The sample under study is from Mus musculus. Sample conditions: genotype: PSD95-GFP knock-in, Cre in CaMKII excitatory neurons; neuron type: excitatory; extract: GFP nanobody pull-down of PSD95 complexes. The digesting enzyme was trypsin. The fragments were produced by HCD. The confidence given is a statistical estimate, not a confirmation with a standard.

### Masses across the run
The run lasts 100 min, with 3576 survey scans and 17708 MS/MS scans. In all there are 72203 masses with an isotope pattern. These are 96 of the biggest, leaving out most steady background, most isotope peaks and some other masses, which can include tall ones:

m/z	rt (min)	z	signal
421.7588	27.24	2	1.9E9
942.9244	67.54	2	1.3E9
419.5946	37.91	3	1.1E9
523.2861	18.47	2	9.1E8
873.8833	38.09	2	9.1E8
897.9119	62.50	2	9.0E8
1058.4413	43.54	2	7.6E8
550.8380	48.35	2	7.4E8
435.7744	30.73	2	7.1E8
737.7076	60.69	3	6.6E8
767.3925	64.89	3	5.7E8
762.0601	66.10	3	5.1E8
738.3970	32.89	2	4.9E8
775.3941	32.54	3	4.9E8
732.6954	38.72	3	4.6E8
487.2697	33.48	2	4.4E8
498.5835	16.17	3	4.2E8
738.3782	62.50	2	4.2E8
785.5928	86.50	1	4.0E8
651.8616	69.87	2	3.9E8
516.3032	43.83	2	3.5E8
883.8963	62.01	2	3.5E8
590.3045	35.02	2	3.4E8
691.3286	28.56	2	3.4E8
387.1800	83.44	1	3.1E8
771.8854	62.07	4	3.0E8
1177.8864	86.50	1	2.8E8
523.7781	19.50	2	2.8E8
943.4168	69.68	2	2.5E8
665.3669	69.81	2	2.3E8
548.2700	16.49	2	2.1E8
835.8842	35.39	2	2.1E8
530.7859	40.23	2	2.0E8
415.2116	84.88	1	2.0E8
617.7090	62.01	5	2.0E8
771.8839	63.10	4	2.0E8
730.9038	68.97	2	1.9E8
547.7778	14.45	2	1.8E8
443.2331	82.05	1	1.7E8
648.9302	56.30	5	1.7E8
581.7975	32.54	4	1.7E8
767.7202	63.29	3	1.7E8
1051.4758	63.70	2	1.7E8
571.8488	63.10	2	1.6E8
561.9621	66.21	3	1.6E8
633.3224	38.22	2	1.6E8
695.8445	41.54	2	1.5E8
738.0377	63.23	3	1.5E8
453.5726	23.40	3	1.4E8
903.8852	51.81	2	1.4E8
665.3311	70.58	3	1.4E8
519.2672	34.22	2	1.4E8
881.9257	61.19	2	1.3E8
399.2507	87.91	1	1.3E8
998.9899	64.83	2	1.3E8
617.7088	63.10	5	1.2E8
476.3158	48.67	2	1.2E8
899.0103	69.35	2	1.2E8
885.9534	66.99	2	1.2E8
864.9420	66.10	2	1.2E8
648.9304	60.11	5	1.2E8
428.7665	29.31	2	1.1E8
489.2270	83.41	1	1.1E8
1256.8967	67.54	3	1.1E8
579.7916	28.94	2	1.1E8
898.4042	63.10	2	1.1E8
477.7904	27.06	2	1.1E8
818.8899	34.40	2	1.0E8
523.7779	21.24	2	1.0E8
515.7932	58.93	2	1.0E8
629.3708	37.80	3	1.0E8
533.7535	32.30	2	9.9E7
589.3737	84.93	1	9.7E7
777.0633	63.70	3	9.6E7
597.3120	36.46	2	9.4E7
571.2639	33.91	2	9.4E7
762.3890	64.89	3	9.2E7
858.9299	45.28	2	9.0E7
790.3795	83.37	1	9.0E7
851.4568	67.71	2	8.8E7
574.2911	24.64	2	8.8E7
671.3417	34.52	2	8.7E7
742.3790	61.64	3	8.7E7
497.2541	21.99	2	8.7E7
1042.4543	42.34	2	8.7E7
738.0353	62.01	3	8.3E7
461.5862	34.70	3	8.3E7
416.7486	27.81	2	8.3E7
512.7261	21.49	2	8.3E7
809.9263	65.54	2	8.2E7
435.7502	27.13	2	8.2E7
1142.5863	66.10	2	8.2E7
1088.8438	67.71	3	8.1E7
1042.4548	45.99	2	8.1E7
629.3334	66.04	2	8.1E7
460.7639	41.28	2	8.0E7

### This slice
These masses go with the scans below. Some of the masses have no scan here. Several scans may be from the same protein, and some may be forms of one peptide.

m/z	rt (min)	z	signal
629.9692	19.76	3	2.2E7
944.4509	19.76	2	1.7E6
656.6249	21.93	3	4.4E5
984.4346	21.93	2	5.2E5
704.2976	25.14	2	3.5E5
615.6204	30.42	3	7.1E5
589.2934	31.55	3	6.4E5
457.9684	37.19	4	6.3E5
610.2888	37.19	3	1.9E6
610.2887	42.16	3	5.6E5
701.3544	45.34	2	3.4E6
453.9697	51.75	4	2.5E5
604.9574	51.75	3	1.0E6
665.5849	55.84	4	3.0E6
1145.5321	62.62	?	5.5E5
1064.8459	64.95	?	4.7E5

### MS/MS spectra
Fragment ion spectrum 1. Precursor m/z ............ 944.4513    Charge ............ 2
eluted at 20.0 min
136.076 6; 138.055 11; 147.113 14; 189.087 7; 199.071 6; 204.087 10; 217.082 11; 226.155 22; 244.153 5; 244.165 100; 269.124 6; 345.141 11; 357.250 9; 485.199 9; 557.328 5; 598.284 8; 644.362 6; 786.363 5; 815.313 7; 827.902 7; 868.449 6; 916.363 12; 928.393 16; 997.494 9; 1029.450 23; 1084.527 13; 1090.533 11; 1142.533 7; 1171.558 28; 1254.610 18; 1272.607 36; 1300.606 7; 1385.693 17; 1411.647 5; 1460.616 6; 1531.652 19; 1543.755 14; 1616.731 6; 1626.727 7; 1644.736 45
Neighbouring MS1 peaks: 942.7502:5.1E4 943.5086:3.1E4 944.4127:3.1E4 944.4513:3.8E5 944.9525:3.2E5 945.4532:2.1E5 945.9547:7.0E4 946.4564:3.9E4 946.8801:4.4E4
Best candidate: SEQGTLTSSESHSEAIPK
Confidence: firm
Alternative assignments: n/a
Peak identities:
136.076 6 ?; 138.055 11 ?; 147.113 14 y1; 189.087 7 a2; 199.071 6 b2-H2O; 204.087 10 ?; 217.082 11 b2; 226.155 22 y2-H2O; 244.153 5 ?; 244.165 100 y2; 269.124 6 ?; 345.141 11 b3; 357.250 9 y3; 485.199 9 b5-H2O; 557.328 5 y5; 598.284 8 b6-H2O; 644.362 6 y6; 786.363 5 b8-H2O; 815.313 7 ?; 827.902 7 y16-NH3++; 868.449 6 y8; 916.363 12 ?; 928.393 16 ?; 997.494 9 y9; 1029.450 23 ?; 1084.527 13 y10; 1090.533 11 ?; 1142.533 7 ?; 1171.558 28 y11; 1254.610 18 ?; 1272.607 36 y12; 1300.606 7 ?; 1385.693 17 y13; 1411.647 5 ?; 1460.616 6 b14; 1531.652 19 b15; 1543.755 14 y15; 1616.731 6 a16; 1626.727 7 b16-H2O; 1644.736 45 b16

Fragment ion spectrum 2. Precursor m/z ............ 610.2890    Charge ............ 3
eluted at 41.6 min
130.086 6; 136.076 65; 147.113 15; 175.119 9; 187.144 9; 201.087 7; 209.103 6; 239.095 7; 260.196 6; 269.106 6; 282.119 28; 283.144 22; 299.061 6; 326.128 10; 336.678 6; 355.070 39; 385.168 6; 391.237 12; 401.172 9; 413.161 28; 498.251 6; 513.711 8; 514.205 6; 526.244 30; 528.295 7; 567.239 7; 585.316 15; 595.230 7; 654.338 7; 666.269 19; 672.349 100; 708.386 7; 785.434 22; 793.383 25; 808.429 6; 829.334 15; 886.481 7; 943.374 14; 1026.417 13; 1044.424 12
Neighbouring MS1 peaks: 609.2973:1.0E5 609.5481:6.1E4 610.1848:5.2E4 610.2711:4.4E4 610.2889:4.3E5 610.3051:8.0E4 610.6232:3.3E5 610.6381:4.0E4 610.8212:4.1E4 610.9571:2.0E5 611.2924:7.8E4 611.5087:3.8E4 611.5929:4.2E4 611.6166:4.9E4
Best candidate: YFM[Oxidation]HAYNTISGHMLK
Confidence: firm
Alternative assignments: n/a
Peak identities:
130.086 6 y1-NH3; 136.076 65 Y immonium; 147.113 15 y1; 175.119 9 ?; 187.144 9 ?; 201.087 7 ?; 209.103 6 int(HA); 239.095 7 ?; 260.196 6 y2; 269.106 6 int(HM); 282.119 28 int(SGH); 283.144 22 a2; 299.061 6 ?; 326.128 10 int(GHM); 336.678 6 y6++; 355.070 39 ?; 385.168 6 ?; 391.237 12 y3; 401.172 9 ?; 413.161 28 int(SGHM); 498.251 6 ?; 513.711 8 b8-H2O++; 514.205 6 b8-NH3++; 526.244 30 ?; 528.295 7 y4; 567.239 7 a4; 585.316 15 y5; 595.230 7 b4; 654.338 7 y6-H2O; 666.269 19 b5; 672.349 100 y6; 708.386 7 ?; 785.434 22 y7; 793.383 25 ?; 808.429 6 ?; 829.334 15 b6; 886.481 7 y8; 943.374 14 b7; 1026.417 13 b8-H2O; 1044.424 12 b8

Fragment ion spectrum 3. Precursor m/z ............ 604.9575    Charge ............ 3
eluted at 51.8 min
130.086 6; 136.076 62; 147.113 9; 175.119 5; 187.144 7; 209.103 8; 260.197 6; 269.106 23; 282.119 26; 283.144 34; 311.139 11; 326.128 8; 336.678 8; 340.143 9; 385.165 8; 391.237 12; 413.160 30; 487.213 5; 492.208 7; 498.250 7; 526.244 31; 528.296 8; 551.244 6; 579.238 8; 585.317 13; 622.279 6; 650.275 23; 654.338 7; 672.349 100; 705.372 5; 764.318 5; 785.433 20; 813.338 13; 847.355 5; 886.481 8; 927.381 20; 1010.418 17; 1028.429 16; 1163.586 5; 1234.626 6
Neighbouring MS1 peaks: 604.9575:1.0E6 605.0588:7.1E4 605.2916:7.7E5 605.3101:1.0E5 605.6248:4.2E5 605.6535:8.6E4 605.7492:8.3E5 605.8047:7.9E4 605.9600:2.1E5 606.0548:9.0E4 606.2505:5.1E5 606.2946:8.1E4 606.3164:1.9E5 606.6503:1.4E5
Compared with scan 2, the neutral mass is about 15.99 Da lighter. Shared peaks include that scan's y2, y3, y4, y5, y6, y6++, y7 and y8. Moved by the same mass: scan 2's b4 to 579.24, b5 to 650.28, b6 to 813.34, b7 to 927.38, b8 to 1028.43.
Best candidate: YFMHAYNTISGHMLK
Confidence: firm
Alternative assignments: n/a
Peak identities:
130.086 6 y1-NH3; 136.076 62 Y immonium; 147.113 9 y1; 175.119 5 ?; 187.144 7 ?; 209.103 8 int(HA); 260.197 6 y2; 269.106 23 int(MH); 282.119 26 int(SGH); 283.144 34 a2; 311.139 11 b2; 326.128 8 int(GHM); 336.678 8 y6++; 340.143 9 int(MHA); 385.165 8 ?; 391.237 12 y3; 413.160 30 int(SGHM); 487.213 5 int(FMHA); 492.208 7 ?; 498.250 7 ?; 526.244 31 ?; 528.296 8 y4; 551.244 6 a4; 579.238 8 b4; 585.317 13 y5; 622.279 6 a5; 650.275 23 b5; 654.338 7 y6-H2O; 672.349 100 y6; 705.372 5 ?; 764.318 5 ?; 785.433 20 y7; 813.338 13 b6; 847.355 5 ?; 886.481 8 y8; 927.381 20 b7; 1010.418 17 b8-H2O; 1028.429 16 b8; 1163.586 5 y10; 1234.626 6 y11

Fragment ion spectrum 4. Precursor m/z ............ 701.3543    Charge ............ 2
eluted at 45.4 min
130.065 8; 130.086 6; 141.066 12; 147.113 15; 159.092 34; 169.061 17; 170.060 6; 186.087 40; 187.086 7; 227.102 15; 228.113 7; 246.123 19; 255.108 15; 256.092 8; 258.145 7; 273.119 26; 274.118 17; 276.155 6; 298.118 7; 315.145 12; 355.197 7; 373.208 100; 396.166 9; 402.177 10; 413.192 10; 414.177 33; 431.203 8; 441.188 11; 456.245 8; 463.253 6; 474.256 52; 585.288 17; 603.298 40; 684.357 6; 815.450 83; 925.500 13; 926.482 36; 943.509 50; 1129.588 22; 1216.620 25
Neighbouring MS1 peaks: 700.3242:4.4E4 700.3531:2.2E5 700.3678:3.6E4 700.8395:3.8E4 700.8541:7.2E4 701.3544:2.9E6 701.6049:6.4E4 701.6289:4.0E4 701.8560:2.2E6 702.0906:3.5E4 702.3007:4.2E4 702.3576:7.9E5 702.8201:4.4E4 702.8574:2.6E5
Best candidate: ANSWQLVETPEK
Confidence: firm
Alternative assignments: n/a
Peak identities:
130.065 8 ?; 130.086 6 y1-NH3; 141.066 12 ?; 147.113 15 y1; 159.092 34 W immonium; 169.061 17 b2-NH3; 170.060 6 ?; 186.087 40 b2; 187.086 7 ?; 227.102 15 int(PE); 228.113 7 ?; 246.123 19 int(SW-CO); 255.108 15 b3-H2O; 256.092 8 b3-NH3; 258.145 7 y2-H2O; 273.119 26 b3; 274.118 17 int(SW); 276.155 6 y2; 298.118 7 ?; 315.145 12 int(WQ); 355.197 7 y3-H2O; 373.208 100 y3; 396.166 9 ?; 402.177 10 int(SWQ); 413.192 10 ?; 414.177 33 ?; 431.203 8 ?; 441.188 11 b4-H2O; 456.245 8 y4-H2O; 463.253 6 y8-H2O++; 474.256 52 y4; 585.288 17 y5-H2O; 603.298 40 y5; 684.357 6 y6-H2O; 815.450 83 y7; 925.500 13 y8-H2O; 926.482 36 y8-NH3; 943.509 50 y8; 1129.588 22 y9; 1216.620 25 y10

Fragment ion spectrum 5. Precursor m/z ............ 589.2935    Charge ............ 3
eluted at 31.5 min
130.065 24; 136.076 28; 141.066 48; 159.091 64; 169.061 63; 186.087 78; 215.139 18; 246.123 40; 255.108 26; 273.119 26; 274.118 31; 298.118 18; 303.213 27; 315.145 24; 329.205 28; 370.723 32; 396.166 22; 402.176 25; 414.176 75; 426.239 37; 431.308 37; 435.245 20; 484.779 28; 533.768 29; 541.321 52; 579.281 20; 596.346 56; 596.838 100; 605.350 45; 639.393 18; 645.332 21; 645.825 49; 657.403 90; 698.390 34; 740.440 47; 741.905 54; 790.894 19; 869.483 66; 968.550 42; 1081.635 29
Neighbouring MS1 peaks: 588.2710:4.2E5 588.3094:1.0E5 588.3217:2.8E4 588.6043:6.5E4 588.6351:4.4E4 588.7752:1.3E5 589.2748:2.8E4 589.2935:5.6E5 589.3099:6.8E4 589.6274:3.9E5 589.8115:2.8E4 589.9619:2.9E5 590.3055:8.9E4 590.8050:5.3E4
Best candidate: ANSWQLVET[Phospho]PEKRK
Confidence: firm
Alternative assignments: n/a
Peak identities:
130.065 24 ?; 136.076 28 ?; 141.066 48 ?; 159.091 64 W immonium; 169.061 63 b2-NH3; 186.087 78 b2; 215.139 18 ?; 246.123 40 int(SW-CO); 255.108 26 b3-H2O; 273.119 26 b3; 274.118 31 int(SW); 298.118 18 ?; 303.213 27 y2; 315.145 24 int(WQ); 329.205 28 y5++; 370.723 32 y6-H3PO4++; 396.166 22 ?; 402.176 25 int(SWQ); 414.176 75 ?; 426.239 37 ?; 431.308 37 y3; 435.245 20 y7-H3PO4++; 484.779 28 y8-H3PO4++; 533.768 29 y8++; 541.321 52 y9-H3PO4++; 579.281 20 ?; 596.346 56 ?; 596.838 100 ?; 605.350 45 y10-H3PO4++; 639.393 18 y5-H2O; 645.332 21 y10-H2O++; 645.825 49 y10-NH3++; 657.403 90 y5; 698.390 34 y11-H3PO4++; 740.440 47 y6-H3PO4; 741.905 54 y12-H3PO4++; 790.894 19 y12++; 869.483 66 y7-H3PO4; 968.550 42 y8-H3PO4; 1081.635 29 y9-H3PO4

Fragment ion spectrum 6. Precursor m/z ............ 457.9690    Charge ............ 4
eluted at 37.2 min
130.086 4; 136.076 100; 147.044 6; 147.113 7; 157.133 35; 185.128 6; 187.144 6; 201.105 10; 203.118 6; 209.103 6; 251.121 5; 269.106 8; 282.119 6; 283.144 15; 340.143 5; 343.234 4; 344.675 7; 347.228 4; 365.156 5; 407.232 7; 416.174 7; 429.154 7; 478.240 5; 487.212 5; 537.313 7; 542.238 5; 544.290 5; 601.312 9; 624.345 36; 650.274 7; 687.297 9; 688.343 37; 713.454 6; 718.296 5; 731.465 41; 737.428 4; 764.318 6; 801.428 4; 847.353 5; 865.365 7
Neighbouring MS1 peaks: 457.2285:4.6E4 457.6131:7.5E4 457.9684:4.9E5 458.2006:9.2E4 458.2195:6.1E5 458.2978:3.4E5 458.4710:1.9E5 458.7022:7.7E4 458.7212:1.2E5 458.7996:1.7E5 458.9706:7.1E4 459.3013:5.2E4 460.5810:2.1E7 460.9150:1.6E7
Against scan 3, this peptide measures about 16.00 Da heavier. Recurring here: that scan's b5 and y1. Shifted by that mass, divided by the ion's charge: that scan's y3 to 407.23, y4 to 544.29, y5 to 601.31, y6 to 688.34, y6++ to 344.68.
Best candidate: YFMHAYNTISGHM[Oxidation]LK
Confidence: firm
Alternative assignments: n/a
Peak identities:
130.086 4 y1-NH3; 136.076 100 Y immonium; 147.044 6 ?; 147.113 7 y1; 157.133 35 ?; 185.128 6 ?; 187.144 6 ?; 201.105 10 ?; 203.118 6 ?; 209.103 6 int(HA); 251.121 5 ?; 269.106 8 int(MH); 282.119 6 int(SGH); 283.144 15 a2; 340.143 5 int(MHA); 343.234 4 y3-CH4SO; 344.675 7 y6++; 347.228 4 ?; 365.156 5 ?; 407.232 7 y3; 416.174 7 int(FMH); 429.154 7 int(SGHM[Oxidation]); 478.240 5 ?; 487.212 5 int(FMHA); 537.313 7 y5-CH4SO; 542.238 5 ?; 544.290 5 y4; 601.312 9 y5; 624.345 36 y6-CH4SO; 650.274 7 b5; 687.297 9 ?; 688.343 37 y6; 713.454 6 ?; 718.296 5 ?; 731.465 41 ?; 737.428 4 y7-CH4SO; 764.318 6 ?; 801.428 4 y7; 847.353 5 ?; 865.365 7 ?

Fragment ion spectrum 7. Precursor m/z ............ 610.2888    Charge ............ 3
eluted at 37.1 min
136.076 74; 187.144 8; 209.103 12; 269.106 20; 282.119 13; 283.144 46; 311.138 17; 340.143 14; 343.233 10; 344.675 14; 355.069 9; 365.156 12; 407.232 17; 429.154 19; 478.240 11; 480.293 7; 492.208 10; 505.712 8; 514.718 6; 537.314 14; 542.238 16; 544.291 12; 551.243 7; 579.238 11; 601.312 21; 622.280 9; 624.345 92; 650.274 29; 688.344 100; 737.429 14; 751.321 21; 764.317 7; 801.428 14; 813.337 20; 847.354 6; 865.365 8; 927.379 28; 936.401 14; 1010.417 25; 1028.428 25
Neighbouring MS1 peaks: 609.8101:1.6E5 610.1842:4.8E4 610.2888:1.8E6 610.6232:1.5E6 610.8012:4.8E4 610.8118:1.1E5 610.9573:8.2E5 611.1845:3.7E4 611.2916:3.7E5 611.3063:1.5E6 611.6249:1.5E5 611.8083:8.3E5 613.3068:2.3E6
Same neutral mass as scan 6, in a different charge state and at about the same time. Recurring here: scan 6's b5, y3, y4, y5, y6, y6++ and y7.
Best candidate: YFMHAYNTISGHM[Oxidation]LK
Confidence: firm
Alternative assignments: n/a
Peak identities:
136.076 74 Y immonium; 187.144 8 ?; 209.103 12 int(HA); 269.106 20 int(MH); 282.119 13 int(SGH); 283.144 46 a2; 311.138 17 b2; 340.143 14 int(MHA); 343.233 10 y3-CH4SO; 344.675 14 y6++; 355.069 9 ?; 365.156 12 ?; 407.232 17 y3; 429.154 19 int(SGHM[Oxidation]); 478.240 11 ?; 480.293 7 y4-CH4SO; 492.208 10 ?; 505.712 8 b8-H2O++; 514.718 6 b8++; 537.314 14 y5-CH4SO; 542.238 16 ?; 544.291 12 y4; 551.243 7 a4; 579.238 11 b4; 601.312 21 y5; 622.280 9 a5; 624.345 92 y6-CH4SO; 650.274 29 b5; 688.344 100 y6; 737.429 14 y7-CH4SO; 751.321 21 ?; 764.317 7 ?; 801.428 14 y7; 813.337 20 b6; 847.354 6 ?; 865.365 8 ?; 927.379 28 b7; 936.401 14 ?; 1010.417 25 b8-H2O; 1028.428 25 b8

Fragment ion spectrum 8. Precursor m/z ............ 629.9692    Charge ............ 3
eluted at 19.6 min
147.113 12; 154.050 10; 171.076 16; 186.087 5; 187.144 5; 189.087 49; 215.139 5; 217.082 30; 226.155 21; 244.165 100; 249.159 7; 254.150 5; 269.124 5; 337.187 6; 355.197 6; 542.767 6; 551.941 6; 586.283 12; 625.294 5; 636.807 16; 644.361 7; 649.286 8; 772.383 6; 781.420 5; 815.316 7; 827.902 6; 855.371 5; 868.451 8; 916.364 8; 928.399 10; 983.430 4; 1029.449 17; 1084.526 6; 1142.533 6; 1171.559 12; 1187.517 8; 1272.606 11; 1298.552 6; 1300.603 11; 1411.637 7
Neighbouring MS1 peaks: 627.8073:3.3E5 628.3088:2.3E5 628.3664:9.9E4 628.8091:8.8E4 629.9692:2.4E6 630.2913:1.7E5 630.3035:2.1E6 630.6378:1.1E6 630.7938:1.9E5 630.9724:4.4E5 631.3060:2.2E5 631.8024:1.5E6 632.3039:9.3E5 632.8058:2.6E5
Same neutral mass as scan 1, at another charge and at about the same time. Shared peaks include scan 1's b2, y1, y2, y6, y8, y10, y11 and y12.
Best candidate: SEQGTLTSSESHSEAIPK
Confidence: firm
Alternative assignments: n/a
Peak identities:
147.113 12 y1; 154.050 10 ?; 171.076 16 ?; 186.087 5 int(QG); 187.144 5 int(TL-CO); 189.087 49 a2; 215.139 5 int(TL); 217.082 30 b2; 226.155 21 y2-H2O; 244.165 100 y2; 249.159 7 ?; 254.150 5 ?; 269.124 5 ?; 337.187 6 ?; 355.197 6 ?; 542.767 6 y10++; 551.941 6 ?; 586.283 12 y11++; 625.294 5 ?; 636.807 16 y12++; 644.361 7 y6; 649.286 8 ?; 772.383 6 y15++; 781.420 5 y7; 815.316 7 ?; 827.902 6 y16-NH3++; 855.371 5 ?; 868.451 8 y8; 916.364 8 ?; 928.399 10 ?; 983.430 4 ?; 1029.449 17 ?; 1084.526 6 y10; 1142.533 6 ?; 1171.559 12 y11; 1187.517 8 ?; 1272.606 11 y12; 1298.552 6 ?; 1300.603 11 ?; 1411.637 7 ?

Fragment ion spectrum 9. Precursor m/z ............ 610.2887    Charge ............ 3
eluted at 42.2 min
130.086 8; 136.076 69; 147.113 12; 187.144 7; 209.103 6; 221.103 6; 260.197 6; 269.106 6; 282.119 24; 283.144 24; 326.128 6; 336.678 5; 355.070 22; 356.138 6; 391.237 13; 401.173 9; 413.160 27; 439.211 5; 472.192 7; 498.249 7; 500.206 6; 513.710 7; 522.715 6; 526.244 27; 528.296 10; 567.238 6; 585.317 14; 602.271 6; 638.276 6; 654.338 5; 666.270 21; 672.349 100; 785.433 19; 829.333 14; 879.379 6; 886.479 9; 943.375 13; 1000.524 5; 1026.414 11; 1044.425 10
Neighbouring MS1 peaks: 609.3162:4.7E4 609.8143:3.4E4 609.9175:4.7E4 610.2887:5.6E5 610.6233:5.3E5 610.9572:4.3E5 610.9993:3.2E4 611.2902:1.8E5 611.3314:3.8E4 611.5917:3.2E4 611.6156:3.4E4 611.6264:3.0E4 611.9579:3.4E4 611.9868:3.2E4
Same precursor as scan 2. The peaks in common include scan 2's y2, y3, y4, y5, y6, y6++, y7 and y8.
Best candidate: YFM[Oxidation]HAYNTISGHMLK
Confidence: firm
Alternative assignments: n/a
Peak identities:
130.086 8 y1-NH3; 136.076 69 Y immonium; 147.113 12 y1; 187.144 7 ?; 209.103 6 int(HA); 221.103 6 ?; 260.197 6 y2; 269.106 6 int(HM); 282.119 24 int(SGH); 283.144 24 a2; 326.128 6 int(GHM); 336.678 5 y6++; 355.070 22 ?; 356.138 6 int(M[Oxidation]HA); 391.237 13 y3; 401.173 9 ?; 413.160 27 int(SGHM); 439.211 5 int(GHML); 472.192 7 b7++; 498.249 7 ?; 500.206 6 ?; 513.710 7 b8-H2O++; 522.715 6 b8++; 526.244 27 ?; 528.296 10 y4; 567.238 6 ?; 585.317 14 y5; 602.271 6 b5-CH4SO; 638.276 6 a5; 654.338 5 y6-H2O; 666.270 21 b5; 672.349 100 y6; 785.433 19 y7; 829.333 14 b6; 879.379 6 b7-CH4SO; 886.479 9 y8; 943.375 13 b7; 1000.524 5 y9; 1026.414 11 b8-H2O; 1044.425 10 b8

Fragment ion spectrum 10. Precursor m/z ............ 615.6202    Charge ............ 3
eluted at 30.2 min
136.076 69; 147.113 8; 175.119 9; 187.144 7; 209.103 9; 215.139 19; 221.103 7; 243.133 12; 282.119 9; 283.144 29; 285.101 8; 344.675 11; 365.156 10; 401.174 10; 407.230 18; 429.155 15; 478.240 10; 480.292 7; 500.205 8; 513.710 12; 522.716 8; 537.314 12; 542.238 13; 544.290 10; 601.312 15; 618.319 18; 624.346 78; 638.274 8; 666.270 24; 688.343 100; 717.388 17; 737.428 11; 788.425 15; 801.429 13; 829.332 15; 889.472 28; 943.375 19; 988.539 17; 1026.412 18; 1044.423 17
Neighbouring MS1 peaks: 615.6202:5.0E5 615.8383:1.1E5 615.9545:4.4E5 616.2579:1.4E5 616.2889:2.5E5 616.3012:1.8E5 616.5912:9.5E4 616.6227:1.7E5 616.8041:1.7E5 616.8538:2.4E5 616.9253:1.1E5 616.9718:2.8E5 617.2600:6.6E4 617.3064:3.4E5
Relative to scan 6, the neutral mass is about 15.99 Da heavier. Recurring here: scan 6's y1, y3, y4, y5, y6, y6++ and y7. Shifted by that mass: that scan's b5 to 666.27.
Best candidate: YFM[Oxidation]HAYNTISGHM[Oxidation]LK
Confidence: firm
Alternative assignments: n/a
Peak identities:
136.076 69 Y immonium; 147.113 8 y1; 175.119 9 ?; 187.144 7 int(TI-CO); 209.103 9 int(HA); 215.139 19 int(TI); 221.103 7 ?; 243.133 12 ?; 282.119 9 int(SGH); 283.144 29 a2; 285.101 8 int(M[Oxidation]H); 344.675 11 y6++; 365.156 10 ?; 401.174 10 ?; 407.230 18 y3; 429.155 15 int(SGHM[Oxidation]); 478.240 10 ?; 480.292 7 y4-CH4SO; 500.205 8 ?; 513.710 12 b8-H2O++; 522.716 8 b8++; 537.314 12 y5-CH4SO; 542.238 13 ?; 544.290 10 y4; 601.312 15 y5; 618.319 18 ?; 624.346 78 y6-CH4SO; 638.274 8 a5; 666.270 24 b5; 688.343 100 y6; 717.388 17 ?; 737.428 11 y7-CH4SO; 788.425 15 ?; 801.429 13 y7; 829.332 15 b6; 889.472 28 ?; 943.375 19 b7; 988.539 17 ?; 1026.412 18 b8-H2O; 1044.423 17 b8

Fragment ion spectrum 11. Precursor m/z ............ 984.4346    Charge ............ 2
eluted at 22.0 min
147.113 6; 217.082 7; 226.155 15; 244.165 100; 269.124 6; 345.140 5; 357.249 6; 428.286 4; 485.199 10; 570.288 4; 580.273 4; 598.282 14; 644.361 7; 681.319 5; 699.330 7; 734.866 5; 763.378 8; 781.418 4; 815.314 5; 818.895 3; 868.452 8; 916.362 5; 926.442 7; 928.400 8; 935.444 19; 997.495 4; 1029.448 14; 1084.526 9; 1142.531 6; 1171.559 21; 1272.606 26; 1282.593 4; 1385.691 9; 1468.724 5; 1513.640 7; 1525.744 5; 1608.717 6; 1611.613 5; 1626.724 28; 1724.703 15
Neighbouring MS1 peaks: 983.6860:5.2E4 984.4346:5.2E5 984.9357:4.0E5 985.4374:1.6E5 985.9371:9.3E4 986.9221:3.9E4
Relative to scan 1, the neutral mass is about 79.97 Da heavier. The peaks in common include that scan's y3, y6, y8, y9, y10, y11, y12 and y13. Shifted by that mass: scan 1's b15 to 1611.61, b16 to 1724.70.
Best candidate: SEQGT[Phospho]LTSSESHSEAIPK
Confidence: firm
Alternative assignments: n/a
Peak identities:
147.113 6 y1; 217.082 7 b2; 226.155 15 y2-H2O; 244.165 100 y2; 269.124 6 ?; 345.140 5 b3; 357.249 6 y3; 428.286 4 y4; 485.199 10 b5-H3PO4; 570.288 4 ?; 580.273 4 ?; 598.282 14 b6-H3PO4; 644.361 7 y6; 681.319 5 ?; 699.330 7 b7-H3PO4; 734.866 5 y14-H3PO4++; 763.378 8 y15-H3PO4++; 781.418 4 y7; 815.314 5 ?; 818.895 3 ?; 868.452 8 y8; 916.362 5 ?; 926.442 7 ?; 928.400 8 ?; 935.444 19 prec-H3PO4++; 997.495 4 y9; 1029.448 14 ?; 1084.526 9 y10; 1142.531 6 ?; 1171.559 21 y11; 1272.606 26 y12; 1282.593 4 ?; 1385.691 9 y13; 1468.724 5 y14-H3PO4; 1513.640 7 b15-H3PO4; 1525.744 5 y15-H3PO4; 1608.717 6 ?; 1611.613 5 b15; 1626.724 28 b16-H3PO4; 1724.703 15 b16

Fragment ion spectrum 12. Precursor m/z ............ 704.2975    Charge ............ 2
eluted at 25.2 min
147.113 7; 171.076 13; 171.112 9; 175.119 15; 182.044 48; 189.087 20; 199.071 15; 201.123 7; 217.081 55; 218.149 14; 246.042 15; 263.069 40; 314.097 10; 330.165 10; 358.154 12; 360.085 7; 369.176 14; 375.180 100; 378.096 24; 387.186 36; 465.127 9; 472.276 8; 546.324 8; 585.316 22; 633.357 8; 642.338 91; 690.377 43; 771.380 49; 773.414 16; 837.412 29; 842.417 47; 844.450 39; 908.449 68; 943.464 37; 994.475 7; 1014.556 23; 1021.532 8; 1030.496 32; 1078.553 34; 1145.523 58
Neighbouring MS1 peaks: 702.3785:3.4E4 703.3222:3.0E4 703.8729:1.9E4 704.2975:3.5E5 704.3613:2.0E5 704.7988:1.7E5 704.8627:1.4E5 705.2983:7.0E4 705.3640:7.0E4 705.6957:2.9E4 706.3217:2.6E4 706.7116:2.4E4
Best candidate: DM[Oxidation]DSTAEGPIPCR
Confidence: firm
Alternative assignments: n/a
Peak identities:
147.113 7 ?; 171.076 13 int(ST-H2O); 171.112 9 ?; 175.119 15 y1; 182.044 48 ?; 189.087 20 int(ST); 199.071 15 b2-CH4SO; 201.123 7 ?; 217.081 55 ?; 218.149 14 ?; 246.042 15 ?; 263.069 40 b2; 314.097 10 b3-CH4SO; 330.165 10 ?; 358.154 12 y3-NH3; 360.085 7 b3-H2O; 369.176 14 ?; 375.180 100 y3; 378.096 24 b3; 387.186 36 ?; 465.127 9 b4; 472.276 8 ?; 546.324 8 ?; 585.316 22 y5; 633.357 8 ?; 642.338 91 y6; 690.377 43 ?; 771.380 49 y7; 773.414 16 ?; 837.412 29 ?; 842.417 47 y8; 844.450 39 ?; 908.449 68 ?; 943.464 37 y9; 994.475 7 ?; 1014.556 23 ?; 1021.532 8 ?; 1030.496 32 y10; 1078.553 34 ?; 1145.523 58 y11

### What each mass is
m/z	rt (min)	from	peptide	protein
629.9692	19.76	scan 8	SEQGTLTSSESHSEAIPK	Dlgap4
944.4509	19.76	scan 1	SEQGTLTSSESHSEAIPK	Dlgap4
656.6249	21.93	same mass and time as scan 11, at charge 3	SEQGT[Phospho]LTSSESHSEAIPK	Dlgap4
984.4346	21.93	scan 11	SEQGT[Phospho]LTSSESHSEAIPK	Dlgap4
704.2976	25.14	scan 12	DM[Oxidation]DSTAEGPIPCR	Dlgap4
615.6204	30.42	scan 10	YFM[Oxidation]HAYNTISGHM[Oxidation]LK	Dlgap4
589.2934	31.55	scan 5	ANSWQLVET[Phospho]PEKRK	Dlgap4
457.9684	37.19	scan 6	YFMHAYNTISGHM[Oxidation]LK	Dlgap4
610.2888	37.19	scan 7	YFMHAYNTISGHM[Oxidation]LK	Dlgap4
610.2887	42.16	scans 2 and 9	YFM[Oxidation]HAYNTISGHMLK	Dlgap4
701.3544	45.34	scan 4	ANSWQLVETPEK	Dlgap4
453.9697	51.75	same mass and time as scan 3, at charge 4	YFMHAYNTISGHMLK	Dlgap4
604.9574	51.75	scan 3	YFMHAYNTISGHMLK	Dlgap4
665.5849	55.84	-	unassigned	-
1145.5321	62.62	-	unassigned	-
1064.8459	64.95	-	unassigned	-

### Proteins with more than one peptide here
- Scans 1, 2, 3, 4, 5, 6, 7, 8, 9, 10, 11 and 12: 5 peptides of Disks large-associated protein 4 (Dlgap4, B1AZP2). These scans cover residues 240-254, 349-361, 644-661 and 907-920 of its 992 residues.